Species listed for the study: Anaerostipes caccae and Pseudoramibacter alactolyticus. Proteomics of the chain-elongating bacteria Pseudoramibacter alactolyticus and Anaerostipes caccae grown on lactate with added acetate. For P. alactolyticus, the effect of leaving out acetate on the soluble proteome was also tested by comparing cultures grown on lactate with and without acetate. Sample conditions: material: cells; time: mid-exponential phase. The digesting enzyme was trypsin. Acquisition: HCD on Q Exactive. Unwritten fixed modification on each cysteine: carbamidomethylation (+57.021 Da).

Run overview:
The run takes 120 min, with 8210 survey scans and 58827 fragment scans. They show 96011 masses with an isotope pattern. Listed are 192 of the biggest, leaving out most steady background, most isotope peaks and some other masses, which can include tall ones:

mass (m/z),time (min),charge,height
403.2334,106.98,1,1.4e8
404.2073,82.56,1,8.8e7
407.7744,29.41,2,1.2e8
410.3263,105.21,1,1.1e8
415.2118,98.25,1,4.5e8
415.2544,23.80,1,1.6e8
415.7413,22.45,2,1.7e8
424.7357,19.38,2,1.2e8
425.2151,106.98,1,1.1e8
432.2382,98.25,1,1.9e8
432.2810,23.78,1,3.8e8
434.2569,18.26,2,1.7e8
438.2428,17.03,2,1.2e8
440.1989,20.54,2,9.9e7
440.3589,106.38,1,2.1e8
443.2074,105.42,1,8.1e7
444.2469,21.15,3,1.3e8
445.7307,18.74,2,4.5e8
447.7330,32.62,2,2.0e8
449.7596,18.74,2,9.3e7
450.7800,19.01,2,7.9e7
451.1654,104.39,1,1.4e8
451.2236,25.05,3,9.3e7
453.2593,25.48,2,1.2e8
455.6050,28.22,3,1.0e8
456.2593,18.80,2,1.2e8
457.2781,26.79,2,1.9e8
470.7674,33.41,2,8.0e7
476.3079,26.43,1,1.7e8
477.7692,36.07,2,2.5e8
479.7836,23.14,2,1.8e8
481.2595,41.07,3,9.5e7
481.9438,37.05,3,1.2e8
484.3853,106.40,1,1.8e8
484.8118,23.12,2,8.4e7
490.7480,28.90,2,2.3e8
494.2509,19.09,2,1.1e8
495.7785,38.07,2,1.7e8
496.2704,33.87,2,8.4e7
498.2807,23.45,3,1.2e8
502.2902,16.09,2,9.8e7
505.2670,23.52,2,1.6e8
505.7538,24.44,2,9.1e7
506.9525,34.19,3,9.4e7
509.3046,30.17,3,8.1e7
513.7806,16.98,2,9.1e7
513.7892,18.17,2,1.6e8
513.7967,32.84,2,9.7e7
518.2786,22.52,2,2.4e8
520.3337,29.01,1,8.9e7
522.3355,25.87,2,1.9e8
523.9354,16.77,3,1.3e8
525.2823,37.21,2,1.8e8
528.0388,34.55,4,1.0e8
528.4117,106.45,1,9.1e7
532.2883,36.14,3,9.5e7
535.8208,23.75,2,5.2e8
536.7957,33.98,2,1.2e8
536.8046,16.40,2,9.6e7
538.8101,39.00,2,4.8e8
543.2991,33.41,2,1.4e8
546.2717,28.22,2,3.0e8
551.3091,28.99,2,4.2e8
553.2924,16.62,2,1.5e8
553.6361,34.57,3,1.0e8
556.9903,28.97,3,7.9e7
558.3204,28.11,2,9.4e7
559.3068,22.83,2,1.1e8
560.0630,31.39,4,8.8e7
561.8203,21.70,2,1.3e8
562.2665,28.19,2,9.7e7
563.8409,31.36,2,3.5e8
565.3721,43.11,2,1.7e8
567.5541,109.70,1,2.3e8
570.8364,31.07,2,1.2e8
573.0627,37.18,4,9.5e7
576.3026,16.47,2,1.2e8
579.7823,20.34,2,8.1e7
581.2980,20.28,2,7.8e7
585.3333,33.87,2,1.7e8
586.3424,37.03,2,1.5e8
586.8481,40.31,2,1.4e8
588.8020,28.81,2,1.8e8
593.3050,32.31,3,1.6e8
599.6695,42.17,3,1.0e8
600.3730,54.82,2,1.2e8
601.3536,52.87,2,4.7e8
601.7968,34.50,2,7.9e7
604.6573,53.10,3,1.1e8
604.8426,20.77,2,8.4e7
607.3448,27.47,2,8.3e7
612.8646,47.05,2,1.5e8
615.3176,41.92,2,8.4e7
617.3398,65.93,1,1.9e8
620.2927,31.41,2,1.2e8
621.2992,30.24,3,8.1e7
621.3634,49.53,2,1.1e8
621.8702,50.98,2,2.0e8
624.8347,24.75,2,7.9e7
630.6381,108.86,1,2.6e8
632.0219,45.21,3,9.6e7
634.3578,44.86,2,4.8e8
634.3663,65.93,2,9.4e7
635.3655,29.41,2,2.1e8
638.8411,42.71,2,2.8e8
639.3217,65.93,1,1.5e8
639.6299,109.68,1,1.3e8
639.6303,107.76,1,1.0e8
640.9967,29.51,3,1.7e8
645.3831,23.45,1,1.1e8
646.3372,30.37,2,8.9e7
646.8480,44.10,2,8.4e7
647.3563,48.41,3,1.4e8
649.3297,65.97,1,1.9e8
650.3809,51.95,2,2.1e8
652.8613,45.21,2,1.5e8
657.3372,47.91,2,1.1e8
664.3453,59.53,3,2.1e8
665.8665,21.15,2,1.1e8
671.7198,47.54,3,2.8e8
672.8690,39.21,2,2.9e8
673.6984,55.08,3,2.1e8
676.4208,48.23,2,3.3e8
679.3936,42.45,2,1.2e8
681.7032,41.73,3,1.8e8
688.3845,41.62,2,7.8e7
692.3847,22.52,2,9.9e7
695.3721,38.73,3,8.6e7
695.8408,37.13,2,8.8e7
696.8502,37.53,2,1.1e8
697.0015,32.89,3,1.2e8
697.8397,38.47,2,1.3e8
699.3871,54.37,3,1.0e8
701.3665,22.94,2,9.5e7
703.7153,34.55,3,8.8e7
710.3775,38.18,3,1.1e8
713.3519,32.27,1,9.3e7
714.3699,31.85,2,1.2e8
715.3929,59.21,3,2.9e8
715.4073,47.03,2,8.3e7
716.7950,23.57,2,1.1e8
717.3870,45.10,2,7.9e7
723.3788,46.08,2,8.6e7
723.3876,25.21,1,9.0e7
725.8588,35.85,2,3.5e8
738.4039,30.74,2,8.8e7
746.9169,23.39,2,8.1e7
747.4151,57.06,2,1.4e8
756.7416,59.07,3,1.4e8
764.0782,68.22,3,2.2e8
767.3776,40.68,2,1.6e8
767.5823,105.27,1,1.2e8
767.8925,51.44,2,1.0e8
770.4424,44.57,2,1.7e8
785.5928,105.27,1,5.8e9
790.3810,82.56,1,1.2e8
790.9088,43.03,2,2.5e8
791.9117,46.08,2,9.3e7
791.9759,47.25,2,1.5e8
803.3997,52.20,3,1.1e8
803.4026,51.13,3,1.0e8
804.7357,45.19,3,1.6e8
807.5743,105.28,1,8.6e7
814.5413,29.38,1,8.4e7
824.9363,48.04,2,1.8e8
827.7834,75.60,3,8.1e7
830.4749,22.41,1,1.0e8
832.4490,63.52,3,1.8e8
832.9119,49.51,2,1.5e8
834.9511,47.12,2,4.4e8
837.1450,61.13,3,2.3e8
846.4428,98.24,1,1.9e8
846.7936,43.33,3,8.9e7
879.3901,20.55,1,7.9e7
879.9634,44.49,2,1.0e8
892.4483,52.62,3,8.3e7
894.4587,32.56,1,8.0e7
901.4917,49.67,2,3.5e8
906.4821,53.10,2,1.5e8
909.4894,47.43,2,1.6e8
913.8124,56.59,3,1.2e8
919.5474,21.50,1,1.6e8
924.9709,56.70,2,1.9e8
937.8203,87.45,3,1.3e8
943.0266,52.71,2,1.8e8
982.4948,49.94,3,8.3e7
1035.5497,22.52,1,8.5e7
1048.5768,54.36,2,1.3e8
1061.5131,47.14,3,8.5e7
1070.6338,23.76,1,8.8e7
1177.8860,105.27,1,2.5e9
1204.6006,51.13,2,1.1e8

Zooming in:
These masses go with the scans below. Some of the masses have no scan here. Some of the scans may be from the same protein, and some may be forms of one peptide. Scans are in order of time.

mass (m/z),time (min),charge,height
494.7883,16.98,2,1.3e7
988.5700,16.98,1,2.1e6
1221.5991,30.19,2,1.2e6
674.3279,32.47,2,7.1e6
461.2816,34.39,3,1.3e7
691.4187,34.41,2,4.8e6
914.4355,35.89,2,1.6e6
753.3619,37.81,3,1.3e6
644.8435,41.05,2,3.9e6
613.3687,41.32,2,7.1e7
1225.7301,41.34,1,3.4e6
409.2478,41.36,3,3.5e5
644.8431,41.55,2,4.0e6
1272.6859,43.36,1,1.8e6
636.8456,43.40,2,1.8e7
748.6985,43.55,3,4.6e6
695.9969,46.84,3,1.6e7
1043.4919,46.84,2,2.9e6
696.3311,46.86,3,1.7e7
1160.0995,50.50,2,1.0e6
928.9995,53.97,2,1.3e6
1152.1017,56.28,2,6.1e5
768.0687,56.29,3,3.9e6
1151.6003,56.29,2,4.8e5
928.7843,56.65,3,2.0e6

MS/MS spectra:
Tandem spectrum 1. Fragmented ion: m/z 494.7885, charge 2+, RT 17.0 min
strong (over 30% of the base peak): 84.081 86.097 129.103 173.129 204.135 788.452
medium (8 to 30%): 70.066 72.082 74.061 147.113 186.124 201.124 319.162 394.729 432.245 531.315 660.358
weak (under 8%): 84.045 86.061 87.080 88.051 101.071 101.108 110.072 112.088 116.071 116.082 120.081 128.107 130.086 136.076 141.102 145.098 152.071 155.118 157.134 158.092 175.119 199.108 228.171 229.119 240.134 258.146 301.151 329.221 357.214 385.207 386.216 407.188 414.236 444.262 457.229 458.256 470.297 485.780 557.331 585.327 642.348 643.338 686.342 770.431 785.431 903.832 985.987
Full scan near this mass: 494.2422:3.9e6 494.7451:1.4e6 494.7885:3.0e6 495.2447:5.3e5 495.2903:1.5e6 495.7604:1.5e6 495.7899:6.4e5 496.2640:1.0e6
Fragment matches: 147.113 [y1 +K] | 204.135 [y2 +G] | 319.162 [y3 +D] | 432.245 [y4 +L] | 531.315 [y5 +V] | 660.358 [y6 +E] | 788.452 [y7 +K] | 394.729 [y7++] | 444.262 [y8++ +V] | 201.124 [b2 +TV] | 329.221 [b3 +K] | 458.256 [b4 +E] | 557.331 [b5 +V] | 785.431 [b7 +LD] | 129.103 [y1-H2O] | 130.086 [y1-NH3] | 186.124 [y2-H2O] | 301.151 [y3-H2O] | 414.236 [y4-H2O] | 642.348 [y6-H2O] | 643.338 [y6-NH3] | 770.431 [y7-H2O] | 386.216 [y7-NH3++] | 74.061 [a1] | 173.129 [a2] | 485.780 [p-H2O++] | 228.171 [internal-VK] | 229.119 [internal-EV] | 240.134 [internal-KE-H2O] | 258.146 [internal-KE] | 357.214 [internal-VKE] | 385.207 [internal-VLDG] | 457.229 [internal-EVLD] | 470.297 [internal-KEVL] | 72.082 [imm(V)] | 84.045 [imm(E-H2O)] | 84.081 [imm(K-NH3)] | 86.097 [imm(L/I)] | 101.108 [imm(K)]
Match: TVKEVLDGK (0.99)
Source protein: Elongation factor Ts (tsf, B0MDL8, Anaerostipes caccae)

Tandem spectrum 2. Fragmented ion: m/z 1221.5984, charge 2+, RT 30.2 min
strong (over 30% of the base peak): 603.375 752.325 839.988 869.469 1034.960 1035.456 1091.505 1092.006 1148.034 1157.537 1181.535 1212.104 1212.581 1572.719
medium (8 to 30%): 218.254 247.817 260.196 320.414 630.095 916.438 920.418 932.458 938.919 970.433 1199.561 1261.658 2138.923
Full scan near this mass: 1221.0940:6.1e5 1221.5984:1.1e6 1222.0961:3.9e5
Fragment matches: 260.196 [y2 +LK] | 603.375 [y5 +TEI] | 869.469 [y7 +HE] | 752.325 [b6] | 1181.535 [b10] | 1572.719 [b13 +YID] | 970.433 [b16++ +HET] | 1034.960 [b17++ +E] | 1091.505 [b18++ +I] | 1148.034 [b19++ +L] | 920.418 [b8-H2O] | 1212.104 [p-H2O++] | 1212.581 [p-NH3++] | 1035.456 [b17++ iso1] | 1092.006 [b18++ iso1]
Match: YTSRDEVSKDYIDHETEILK at M+1 (0.90)
Source protein: Elongation factor Ts (tsf, B0MDL8, Anaerostipes caccae)

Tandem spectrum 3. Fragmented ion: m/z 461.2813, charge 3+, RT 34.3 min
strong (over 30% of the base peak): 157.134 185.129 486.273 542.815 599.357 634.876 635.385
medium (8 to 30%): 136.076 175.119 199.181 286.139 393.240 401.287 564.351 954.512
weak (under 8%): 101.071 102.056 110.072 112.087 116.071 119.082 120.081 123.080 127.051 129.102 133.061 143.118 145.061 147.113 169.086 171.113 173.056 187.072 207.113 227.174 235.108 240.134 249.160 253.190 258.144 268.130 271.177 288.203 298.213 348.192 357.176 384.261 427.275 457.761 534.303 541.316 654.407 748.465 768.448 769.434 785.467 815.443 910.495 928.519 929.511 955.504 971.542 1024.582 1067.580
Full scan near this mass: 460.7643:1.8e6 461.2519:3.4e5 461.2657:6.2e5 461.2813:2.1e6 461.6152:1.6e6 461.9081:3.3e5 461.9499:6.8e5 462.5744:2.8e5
Fragment matches: 175.119 [y1 +R] | 785.467 [y6] | 393.240 [y6++] | 457.761 [y7++ +E] | 971.542 [y8 +G] | 486.273 [y8++] | 542.815 [y9++ +I] | 599.357 [y10++ +I] | 634.876 [y11++ +A] | 185.129 [b2 +IA] | 298.213 [b3 +I] | 427.275 [y3-NH3] | 541.316 [y4-NH3] | 654.407 [y5-NH3] | 768.448 [y6-NH3] | 954.512 [y8-NH3] | 534.303 [y9-NH3++] | 157.134 [a2] | 143.118 [internal-IG-CO] | 171.113 [internal-IG] | 187.072 [internal-GE] | 199.181 [internal-II-CO] | 227.174 [internal-II] | 102.056 [imm(E)] | 112.087 [imm(R-NH3)]
Match: IAIIGENLNIRR (0.98)
Source protein: Elongation factor Ts (tsf, B0MDL8, Anaerostipes caccae)
Likely also present: DGIAYIIR [z=2] - 173.056 [b2] | 286.139 [b3] | 288.203 [y2] | 357.176 [b4] | 401.287 [y3] | 564.351 [y4] | 635.385 [y5]

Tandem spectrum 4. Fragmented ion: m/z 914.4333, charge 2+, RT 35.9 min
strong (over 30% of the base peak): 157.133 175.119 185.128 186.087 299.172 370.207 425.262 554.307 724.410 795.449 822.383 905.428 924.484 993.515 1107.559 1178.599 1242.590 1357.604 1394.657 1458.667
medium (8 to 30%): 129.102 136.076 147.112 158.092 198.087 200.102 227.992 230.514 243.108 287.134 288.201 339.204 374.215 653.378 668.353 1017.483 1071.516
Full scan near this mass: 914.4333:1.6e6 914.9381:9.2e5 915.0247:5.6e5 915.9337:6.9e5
Fragment matches: 175.119 [y1 +R] | 288.201 [y2 +L] | 425.262 [y3 +H] | 554.307 [y4 +E] | 653.378 [y5 +V] | 724.410 [y6 +A] | 795.449 [y7 +A] | 924.484 [y8 +E] | 1071.516 [y9 +M[Oxidation]] | 1242.590 [y11 +GN] | 1357.604 [y12 +D] | 1458.667 [y13 +T] | 822.383 [y15++ +NA] | 185.128 [b2 +AL] | 299.172 [b3 +N] | 370.207 [b4 +A] | 158.092 [y1-NH3] | 1178.599 [y11-CH4SO] | 1394.657 [y13-CH4SO] | 157.133 [a2] | 905.428 [p-H2O++] | 186.087 [internal-NA] | 287.134 [internal-NAT]
Match: ALNATDGNM[Oxidation]EAAVEHLR (0.90)
Source protein: Elongation factor Ts (tsf, B0MDL8, Anaerostipes caccae)

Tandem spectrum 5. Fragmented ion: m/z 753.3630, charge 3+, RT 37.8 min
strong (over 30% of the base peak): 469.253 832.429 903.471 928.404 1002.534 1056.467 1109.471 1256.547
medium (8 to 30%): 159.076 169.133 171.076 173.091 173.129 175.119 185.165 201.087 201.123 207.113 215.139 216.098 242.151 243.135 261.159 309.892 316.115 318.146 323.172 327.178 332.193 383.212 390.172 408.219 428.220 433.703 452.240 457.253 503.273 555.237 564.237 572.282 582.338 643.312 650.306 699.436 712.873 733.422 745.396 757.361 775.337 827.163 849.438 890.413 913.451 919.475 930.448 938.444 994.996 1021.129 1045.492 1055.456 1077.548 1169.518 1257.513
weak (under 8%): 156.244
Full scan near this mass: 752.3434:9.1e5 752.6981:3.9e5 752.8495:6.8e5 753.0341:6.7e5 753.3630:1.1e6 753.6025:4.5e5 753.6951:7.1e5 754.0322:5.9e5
Fragment matches: 261.159 [y3 +GGK] | 332.193 [y4 +A] | 469.253 [y5 +H] | 582.338 [y6 +I] | 745.396 [y7 +Y] | 832.429 [y8 +S] | 903.471 [y9 +A] | 452.240 [y9++] | 1002.534 [y10 +V] | 503.273 [b4] | 650.306 [b5 +M[Oxidation]] | 390.172 [b6++ +E] | 433.703 [b7++ +S] | 1109.471 [b10 +ADG] | 555.237 [b10++] | 1256.547 [b11 +F] | 1056.467 [b20++] | 243.135 [b4-H2O++] | 159.076 [internal-SA]
Match: RFAQM[Oxidation]ESADGFVASYIHAGGK (0.99)
Source protein: Elongation factor Ts (tsf, B0MDL8, Anaerostipes caccae)

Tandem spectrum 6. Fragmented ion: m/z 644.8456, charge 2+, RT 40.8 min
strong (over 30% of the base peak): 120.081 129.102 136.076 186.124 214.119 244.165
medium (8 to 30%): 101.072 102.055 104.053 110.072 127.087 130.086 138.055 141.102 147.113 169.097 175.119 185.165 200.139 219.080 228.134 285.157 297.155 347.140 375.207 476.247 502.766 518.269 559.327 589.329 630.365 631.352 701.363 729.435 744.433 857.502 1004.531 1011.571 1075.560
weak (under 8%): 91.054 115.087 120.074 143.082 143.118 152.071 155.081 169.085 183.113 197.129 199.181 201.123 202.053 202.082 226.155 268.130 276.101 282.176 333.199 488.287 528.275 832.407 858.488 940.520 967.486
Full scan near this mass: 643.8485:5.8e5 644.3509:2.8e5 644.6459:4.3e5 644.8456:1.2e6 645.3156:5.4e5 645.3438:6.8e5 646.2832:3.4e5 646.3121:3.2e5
Fragment matches: 147.113 [y1 +K] | 244.165 [y2 +P] | 375.207 [y3 +M] | 488.287 [y4 +I] | 559.327 [y5 +A] | 630.365 [y6 +A] | 729.435 [y7 +V] | 857.502 [y8 +Q] | 1004.531 [y9 +M[Oxidation]] | 502.766 [y9++] | 1075.560 [y10 +A] | 214.119 [b2 +NV] | 285.157 [b3 +A] | 129.102 [y1-H2O] | 130.086 [y1-NH3] | 226.155 [y2-H2O] | 1011.571 [y10-CH4SO] | 268.130 [b3-NH3] | 186.124 [a2] | 115.087 [internal-AA-CO] | 143.082 [internal-AA] | 200.139 [internal-QV-CO] | 219.080 [internal-AM[Oxidation]] | 228.134 [internal-QV] | 276.101 [internal-M[Oxidation]Q] | 347.140 [internal-AM[Oxidation]Q] | 101.072 [imm(Q)] | 104.053 [imm(M)]
Match: NVAM[Oxidation]QVAAIMPK (0.99)
Source protein: Elongation factor Ts (tsf, B0MDL8, Anaerostipes caccae)

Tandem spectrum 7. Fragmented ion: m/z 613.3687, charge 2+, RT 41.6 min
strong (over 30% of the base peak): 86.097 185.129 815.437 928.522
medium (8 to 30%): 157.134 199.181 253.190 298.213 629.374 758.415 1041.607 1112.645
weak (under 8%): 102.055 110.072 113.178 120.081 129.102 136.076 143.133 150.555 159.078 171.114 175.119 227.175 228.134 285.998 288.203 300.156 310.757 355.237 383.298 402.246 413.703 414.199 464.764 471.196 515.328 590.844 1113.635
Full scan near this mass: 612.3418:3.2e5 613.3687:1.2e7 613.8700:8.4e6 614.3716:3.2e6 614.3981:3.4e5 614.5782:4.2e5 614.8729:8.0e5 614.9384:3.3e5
Relative to scan 3, this peptide measures about 156.10 Da lighter. Shared peaks include that scan's b2, b3 and y1. Moved by the same mass, divided by the ion's charge: that scan's y6 to 629.374 (y5 here), y8 to 815.437 (y7 here), y9++ to 464.764 (y8++ here).
Fragment matches: 175.119 [y1 +R] | 288.203 [y2 +I] | 402.246 [y3 +N] | 515.328 [y4 +L] | 629.374 [y5 +N] | 758.415 [y6 +E] | 815.437 [y7 +G] | 928.522 [y8 +I] | 464.764 [y8++] | 1041.607 [y9 +I] | 1112.645 [y10 +A] | 185.129 [b2 +IA] | 298.213 [b3 +I] | 157.134 [a2] | 171.114 [internal-IG] | 199.181 [internal-II-CO] | 227.175 [internal-II] | 228.134 [internal-NL] | 300.156 [internal-IGE] | 355.237 [internal-AIIG] | 414.199 [internal-IGEN] | 86.097 [imm(L/I)] | 102.055 [imm(E)]
Match: IAIIGENLNIR (0.99)
Source protein: Elongation factor Ts (tsf, B0MDL8, Anaerostipes caccae)

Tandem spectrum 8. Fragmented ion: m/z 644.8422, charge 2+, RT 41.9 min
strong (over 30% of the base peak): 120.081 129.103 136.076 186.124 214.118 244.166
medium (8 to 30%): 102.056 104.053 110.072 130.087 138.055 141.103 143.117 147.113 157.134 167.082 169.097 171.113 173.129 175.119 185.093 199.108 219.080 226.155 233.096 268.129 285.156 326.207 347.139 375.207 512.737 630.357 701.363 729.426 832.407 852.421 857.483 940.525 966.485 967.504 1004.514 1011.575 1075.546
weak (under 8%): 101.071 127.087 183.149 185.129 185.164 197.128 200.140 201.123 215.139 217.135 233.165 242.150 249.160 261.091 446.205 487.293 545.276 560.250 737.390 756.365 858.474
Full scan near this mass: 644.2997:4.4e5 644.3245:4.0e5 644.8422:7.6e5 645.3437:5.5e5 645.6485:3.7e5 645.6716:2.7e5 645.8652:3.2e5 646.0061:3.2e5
Same precursor as scan 6. The peaks in common include scan 6's y1, y2, y3, y6, y7, y8, y9 and y10.
Fragment matches: 147.113 [y1 +K] | 244.166 [y2 +P] | 375.207 [y3 +M] | 630.357 [y6 +AAI] | 729.426 [y7 +V] | 857.483 [y8 +Q] | 1004.514 [y9 +M[Oxidation]] | 1075.546 [y10 +A] | 214.118 [b2 +NV] | 285.156 [b3 +A] | 560.250 [b5 +M[Oxidation]Q] | 129.103 [y1-H2O] | 130.087 [y1-NH3] | 226.155 [y2-H2O] | 940.525 [y9-CH4SO] | 268.129 [b3-NH3] | 737.390 [b8-CH4SO] | 186.124 [a2] | 143.117 [internal-VA-CO] | 157.134 [internal-AI-CO] | 171.113 [internal-VA] | 185.129 [internal-AI] | 219.080 [internal-AM[Oxidation]] | 242.150 [internal-VAA] | 347.139 [internal-AM[Oxidation]Q] | 446.205 [internal-VAM[Oxidation]Q] | 101.071 [imm(Q)] | 104.053 [imm(M)]
Match: NVAM[Oxidation]QVAAIMPK (0.99)
Source protein: Elongation factor Ts (tsf, B0MDL8, Anaerostipes caccae)

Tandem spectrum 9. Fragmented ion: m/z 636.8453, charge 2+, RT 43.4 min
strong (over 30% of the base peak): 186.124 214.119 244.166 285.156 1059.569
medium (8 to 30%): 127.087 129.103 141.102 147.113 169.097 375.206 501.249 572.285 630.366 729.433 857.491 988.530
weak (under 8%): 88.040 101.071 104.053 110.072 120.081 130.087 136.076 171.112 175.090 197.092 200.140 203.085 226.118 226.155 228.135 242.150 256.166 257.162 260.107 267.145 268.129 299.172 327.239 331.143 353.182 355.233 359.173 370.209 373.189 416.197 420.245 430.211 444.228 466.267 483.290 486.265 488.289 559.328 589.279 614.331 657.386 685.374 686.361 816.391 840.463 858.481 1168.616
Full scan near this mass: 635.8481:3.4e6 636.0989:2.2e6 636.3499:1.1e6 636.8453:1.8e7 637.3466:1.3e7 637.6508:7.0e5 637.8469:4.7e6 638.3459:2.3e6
Relative to scan 8, this peptide measures about 15.99 Da lighter. Shared peaks include scan 8's b2, b3, y1, y2, y3, y6, y7 and y8. Moved by the same mass: scan 8's y9 to 988.530, y10 to 1059.569.
Fragment matches: 147.113 [y1 +K] | 244.166 [y2 +P] | 375.206 [y3 +M] | 488.289 [y4 +I] | 559.328 [y5 +A] | 630.366 [y6 +A] | 729.433 [y7 +V] | 857.491 [y8 +Q] | 988.530 [y9 +M] | 1059.569 [y10 +A] | 214.119 [b2 +NV] | 285.156 [b3 +A] | 416.197 [b4 +M] | 129.103 [y1-H2O] | 130.087 [y1-NH3] | 226.155 [y2-H2O] | 840.463 [y8-NH3] | 197.092 [b2-NH3] | 267.145 [b3-H2O] | 268.129 [b3-NH3] | 186.124 [a2] | 257.162 [a3] | 171.112 [internal-VA] | 175.090 [internal-AM-CO] | 200.140 [internal-QV-CO] | 203.085 [internal-AM] | 228.135 [internal-QV] | 242.150 [internal-VAA] | 256.166 [internal-AAI] | 260.107 [internal-MQ] | 299.172 [internal-QVA] | 331.143 [internal-AMQ] | 355.233 [internal-VAAI] | 359.173 [internal-MQV] | 370.209 [internal-QVAA] | 430.211 [internal-VAMQ] | 101.071 [imm(Q)] | 104.053 [imm(M)]
Match: NVAMQVAAIMPK (0.99)
Source protein: Elongation factor Ts (tsf, B0MDL8, Anaerostipes caccae)

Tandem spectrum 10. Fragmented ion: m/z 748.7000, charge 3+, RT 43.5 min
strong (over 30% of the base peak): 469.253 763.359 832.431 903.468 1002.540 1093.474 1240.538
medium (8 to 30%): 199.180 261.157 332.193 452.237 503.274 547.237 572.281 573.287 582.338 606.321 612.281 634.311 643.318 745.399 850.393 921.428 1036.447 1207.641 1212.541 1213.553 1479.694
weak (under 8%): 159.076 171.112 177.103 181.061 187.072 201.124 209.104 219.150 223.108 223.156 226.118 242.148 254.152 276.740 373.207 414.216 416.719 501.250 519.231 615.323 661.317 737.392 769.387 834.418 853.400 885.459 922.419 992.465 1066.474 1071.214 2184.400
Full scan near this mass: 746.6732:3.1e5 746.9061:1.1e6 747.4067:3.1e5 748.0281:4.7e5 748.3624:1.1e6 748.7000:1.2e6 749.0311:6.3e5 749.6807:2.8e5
Fragment matches: 261.157 [y3 +GGK] | 332.193 [y4 +A] | 469.253 [y5 +H] | 582.338 [y6 +I] | 745.399 [y7 +Y] | 373.207 [y7++] | 832.431 [y8 +S] | 416.719 [y8++] | 903.468 [y9 +A] | 452.237 [y9++] | 1002.540 [y10 +V] | 1479.694 [y15] | 503.274 [b4] | 634.311 [b5 +M] | 763.359 [b6 +E] | 850.393 [b7 +S] | 921.428 [b8 +A] | 1036.447 [b9 +D] | 1093.474 [b10 +G] | 547.237 [b10++] | 1240.538 [b11 +F] | 885.459 [y9-H2O] | 606.321 [a5] | 1212.541 [a11] | 159.076 [internal-SA] | 171.112 [internal-VA] | 187.072 [internal-AD] | 209.104 [internal-HA] | 414.216 [internal-YIH] | 1213.553 [a11 iso1]
Match: RFAQMESADGFVASYIHAGGK at M+2 (0.99)
Source protein: Elongation factor Ts (tsf, B0MDL8, Anaerostipes caccae)

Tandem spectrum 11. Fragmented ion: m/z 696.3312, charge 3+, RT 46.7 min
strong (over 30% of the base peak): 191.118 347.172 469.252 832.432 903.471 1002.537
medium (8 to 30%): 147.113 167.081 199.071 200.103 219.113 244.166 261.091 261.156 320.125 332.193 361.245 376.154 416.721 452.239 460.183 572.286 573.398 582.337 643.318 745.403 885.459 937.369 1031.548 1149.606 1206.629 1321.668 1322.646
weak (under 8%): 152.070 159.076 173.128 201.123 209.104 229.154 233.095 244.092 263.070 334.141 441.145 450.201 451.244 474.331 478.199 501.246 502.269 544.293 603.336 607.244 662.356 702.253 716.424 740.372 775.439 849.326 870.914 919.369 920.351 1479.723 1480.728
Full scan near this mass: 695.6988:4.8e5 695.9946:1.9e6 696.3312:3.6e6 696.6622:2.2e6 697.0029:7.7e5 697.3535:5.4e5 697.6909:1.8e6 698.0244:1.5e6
Fragment matches: 147.113 [y1 +K] | 261.156 [y3 +GG] | 332.193 [y4 +A] | 469.252 [y5 +H] | 582.337 [y6 +I] | 745.403 [y7 +Y] | 832.432 [y8 +S] | 416.721 [y8++] | 903.471 [y9 +A] | 452.239 [y9++] | 1002.537 [y10 +V] | 1149.606 [y11 +F] | 1206.629 [y12 +G] | 1479.723 [y15 +SAD] | 740.372 [y15++] | 219.113 [b2 +FA] | 347.172 [b3 +Q] | 937.369 [b9] | 885.459 [y9-H2O] | 919.369 [b9-H2O] | 920.351 [b9-NH3] | 191.118 [a2] | 159.076 [internal-SA] | 200.103 [internal-AQ] | 209.104 [internal-HA] | 233.095 [internal-ME-CO] | 244.092 [internal-ADG] | 261.091 [internal-ME] | 320.125 [internal-DGF] | 501.246 [internal-SYIH] | 1480.728 [y15 iso1]
Match: FAQMESADGFVASYIHAGGK at M+1 (0.99)
Source protein: Elongation factor Ts (tsf, B0MDL8, Anaerostipes caccae)

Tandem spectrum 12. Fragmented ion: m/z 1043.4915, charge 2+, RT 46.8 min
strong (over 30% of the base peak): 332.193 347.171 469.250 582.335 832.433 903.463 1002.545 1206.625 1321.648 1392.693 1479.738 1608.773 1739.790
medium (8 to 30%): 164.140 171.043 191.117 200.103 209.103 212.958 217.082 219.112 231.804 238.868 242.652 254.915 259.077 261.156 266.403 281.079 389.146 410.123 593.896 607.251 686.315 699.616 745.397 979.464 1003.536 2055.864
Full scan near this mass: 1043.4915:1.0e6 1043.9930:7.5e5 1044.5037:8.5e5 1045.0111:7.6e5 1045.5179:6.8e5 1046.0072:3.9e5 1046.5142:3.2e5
Against scan 5, the neutral mass is about 172.10 Da lighter. Recurring here: that scan's y3, y4, y5, y6, y7, y8, y9 and y10.
Fragment matches: 261.156 [y3 +GGK] | 332.193 [y4 +A] | 469.250 [y5 +H] | 582.335 [y6 +I] | 745.397 [y7 +Y] | 832.433 [y8 +S] | 903.463 [y9 +A] | 1002.545 [y10 +V] | 1206.625 [y12 +GF] | 1321.648 [y13 +D] | 1392.693 [y14 +A] | 1479.738 [y15 +S] | 1608.773 [y16 +E] | 1739.790 [y17 +M] | 219.112 [b2 +FA] | 347.171 [b3 +Q] | 607.251 [b5 +ME] | 191.117 [a2] | 200.103 [internal-AQ] | 209.103 [internal-HA] | 217.082 [internal-ES] | 389.146 [internal-QME]
Match: FAQMESADGFVASYIHAGGK (0.99)
Source protein: Elongation factor Ts (tsf, B0MDL8, Anaerostipes caccae)

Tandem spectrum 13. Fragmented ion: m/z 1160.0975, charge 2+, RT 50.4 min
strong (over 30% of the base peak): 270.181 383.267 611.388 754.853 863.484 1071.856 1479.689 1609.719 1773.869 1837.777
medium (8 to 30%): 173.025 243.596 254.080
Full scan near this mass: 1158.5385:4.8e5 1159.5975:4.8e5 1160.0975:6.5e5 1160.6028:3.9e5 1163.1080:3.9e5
Fragment matches: 1479.689 [y13] | 270.181 [b3 +IGV] | 383.267 [b4 +L] | 611.388 [b6 +VE]
Match: IGVLVEVETDVVNDDIKEM[Oxidation]GK at M+1 (0.60)
Source protein: Elongation factor Ts (tsf, B0MDL8, Anaerostipes caccae), if the peptide is right

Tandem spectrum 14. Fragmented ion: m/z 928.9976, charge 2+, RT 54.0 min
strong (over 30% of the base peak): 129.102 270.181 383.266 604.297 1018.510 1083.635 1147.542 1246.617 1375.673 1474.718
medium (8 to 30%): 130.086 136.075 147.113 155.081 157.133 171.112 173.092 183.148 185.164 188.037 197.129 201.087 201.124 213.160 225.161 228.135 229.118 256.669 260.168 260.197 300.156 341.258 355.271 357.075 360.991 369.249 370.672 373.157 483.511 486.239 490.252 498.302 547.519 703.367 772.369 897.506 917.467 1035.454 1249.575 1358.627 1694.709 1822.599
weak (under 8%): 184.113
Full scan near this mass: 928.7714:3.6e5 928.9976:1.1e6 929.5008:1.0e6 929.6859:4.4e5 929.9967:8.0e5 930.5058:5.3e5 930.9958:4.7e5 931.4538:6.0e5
Fragment matches: 147.113 [y1 +K] | 260.197 [y2 +I] | 490.252 [y4 +DD] | 604.297 [y5 +N] | 703.367 [y6 +V] | 917.467 [y8 +DV] | 1018.510 [y9 +T] | 1147.542 [y10 +E] | 1246.617 [y11 +V] | 1375.673 [y12 +E] | 1474.718 [y13 +V] | 171.112 [b2 +IG] | 270.181 [b3 +V] | 383.266 [b4 +L] | 129.102 [y1-H2O] | 130.086 [y1-NH3] | 1358.627 [y12-NH3] | 355.271 [a4] | 185.164 [internal-VL-CO] | 201.124 [internal-VE-CO] | 213.160 [internal-VL] | 229.118 [internal-VE] | 369.249 [internal-GVLV]
Match: IGVLVEVETDVVNDDIK (0.99)
Source protein: Elongation factor Ts (tsf, B0MDL8, Anaerostipes caccae)

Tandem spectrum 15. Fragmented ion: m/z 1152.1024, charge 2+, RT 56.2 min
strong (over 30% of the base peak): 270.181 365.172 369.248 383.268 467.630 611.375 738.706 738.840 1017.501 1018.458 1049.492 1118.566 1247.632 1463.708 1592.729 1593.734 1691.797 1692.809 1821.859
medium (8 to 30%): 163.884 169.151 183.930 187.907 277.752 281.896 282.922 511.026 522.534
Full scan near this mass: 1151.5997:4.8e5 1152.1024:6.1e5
Fragment matches: 1049.492 [y9] | 1247.632 [y11 +VV] | 1463.708 [y13 +TD] | 1592.729 [y14 +E] | 1691.797 [y15 +V] | 270.181 [b3 +IGV] | 383.268 [b4 +L] | 611.375 [b6 +VE] | 369.248 [internal-GVLV] | 1593.734 [y14 iso1] | 1692.809 [y15 iso1]
Match: IGVLVEVETDVVNDDIKEMGK at M+1 (0.90)
Source protein: Elongation factor Ts (tsf, B0MDL8, Anaerostipes caccae)

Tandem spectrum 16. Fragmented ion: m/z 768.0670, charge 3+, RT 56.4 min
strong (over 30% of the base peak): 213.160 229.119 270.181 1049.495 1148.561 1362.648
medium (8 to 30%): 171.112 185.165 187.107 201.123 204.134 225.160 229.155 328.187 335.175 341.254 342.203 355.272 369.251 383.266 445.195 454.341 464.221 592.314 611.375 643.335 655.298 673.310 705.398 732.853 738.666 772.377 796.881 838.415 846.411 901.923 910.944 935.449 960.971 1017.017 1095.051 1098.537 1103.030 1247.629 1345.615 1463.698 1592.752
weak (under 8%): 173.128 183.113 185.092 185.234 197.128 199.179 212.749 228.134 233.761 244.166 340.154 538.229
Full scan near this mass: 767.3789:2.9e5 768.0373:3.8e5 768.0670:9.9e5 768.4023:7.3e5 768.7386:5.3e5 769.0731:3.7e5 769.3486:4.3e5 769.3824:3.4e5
Compared with scan 14, the neutral mass is about 445.20 Da heavier. Shared peaks include scan 14's b2, b3 and b4. Moved by the same mass: that scan's y1 to 592.314 (y5 here), y2 to 705.398 (y6 here), y4 to 935.449 (y8 here), y5 to 1049.495 (y9 here), y6 to 1148.561 (y10 here).
Fragment matches: 204.134 [y2 +GK] | 335.175 [y3 +M] | 464.221 [y4 +E] | 592.314 [y5 +K] | 705.398 [y6 +I] | 935.449 [y8 +DD] | 1049.495 [y9 +N] | 1148.561 [y10 +V] | 1247.629 [y11 +V] | 1362.648 [y12 +D] | 1463.698 [y13 +T] | 1592.752 [y14 +E] | 796.881 [y14++] | 846.411 [y15++ +V] | 910.944 [y16++ +E] | 1017.017 [y18++ +LV] | 1095.051 [y20++ +GV] | 171.112 [b2 +IG] | 270.181 [b3 +V] | 383.266 [b4 +L] | 611.375 [b6 +VE] | 187.107 [y2-NH3] | 1345.615 [y12-NH3] | 673.310 [y12-NH3++] | 901.923 [y16-H2O++] | 355.272 [a4] | 185.165 [internal-VL-CO] | 201.123 [internal-VE-CO] | 213.160 [internal-VL] | 229.119 [internal-VE] | 328.187 [internal-VEV] | 342.203 [internal-LVE] | 369.251 [internal-GVLV] | 445.195 [internal-VETD]
Match: IGVLVEVETDVVNDDIKEMGK (0.99)
Source protein: Elongation factor Ts (tsf, B0MDL8, Anaerostipes caccae)

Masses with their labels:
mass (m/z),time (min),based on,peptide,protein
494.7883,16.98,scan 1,TVKEVLDGK,tsf
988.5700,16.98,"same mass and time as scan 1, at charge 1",TVKEVLDGK,tsf
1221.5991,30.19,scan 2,YTSRDEVSKDYIDHETEILK at M+1,tsf
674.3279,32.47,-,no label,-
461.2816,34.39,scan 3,IAIIGENLNIRR,tsf
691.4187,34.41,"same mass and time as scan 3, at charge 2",IAIIGENLNIRR,tsf
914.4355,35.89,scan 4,ALNATDGNM[Oxidation]EAAVEHLR,tsf
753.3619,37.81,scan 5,RFAQM[Oxidation]ESADGFVASYIHAGGK,tsf
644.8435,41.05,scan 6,NVAM[Oxidation]QVAAIMPK,tsf
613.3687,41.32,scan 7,IAIIGENLNIR,tsf
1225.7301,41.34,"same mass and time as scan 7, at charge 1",IAIIGENLNIR,tsf
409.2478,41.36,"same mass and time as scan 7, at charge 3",IAIIGENLNIR,tsf
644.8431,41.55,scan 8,NVAM[Oxidation]QVAAIMPK,tsf
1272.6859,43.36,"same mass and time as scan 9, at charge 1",NVAMQVAAIMPK,tsf
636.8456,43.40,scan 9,NVAMQVAAIMPK,tsf
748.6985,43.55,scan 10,RFAQMESADGFVASYIHAGGK at M+2,tsf
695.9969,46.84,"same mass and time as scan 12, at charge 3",FAQMESADGFVASYIHAGGK,tsf
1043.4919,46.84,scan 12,FAQMESADGFVASYIHAGGK,tsf
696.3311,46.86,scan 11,FAQMESADGFVASYIHAGGK at M+1,tsf
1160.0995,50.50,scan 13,IGVLVEVETDVVNDDIKEM[Oxidation]GK at M+1 (uncertain),"tsf, if the peptide is right"
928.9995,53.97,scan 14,IGVLVEVETDVVNDDIK,tsf
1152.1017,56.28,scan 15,IGVLVEVETDVVNDDIKEMGK at M+1,tsf
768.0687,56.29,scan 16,IGVLVEVETDVVNDDIKEMGK,tsf
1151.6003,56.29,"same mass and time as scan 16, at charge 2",IGVLVEVETDVVNDDIKEMGK,tsf
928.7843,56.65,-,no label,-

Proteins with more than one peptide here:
- Scans 1, 2, 3, 4, 5, 6, 7, 8, 9, 10, 11, 12, 14, 15 and 16: 10 peptides of Elongation factor Ts (tsf, B0MDL8, Anaerostipes caccae). These scans cover residues 25-41 and 124-217 of its 310 residues. Scan 13 may belong here too.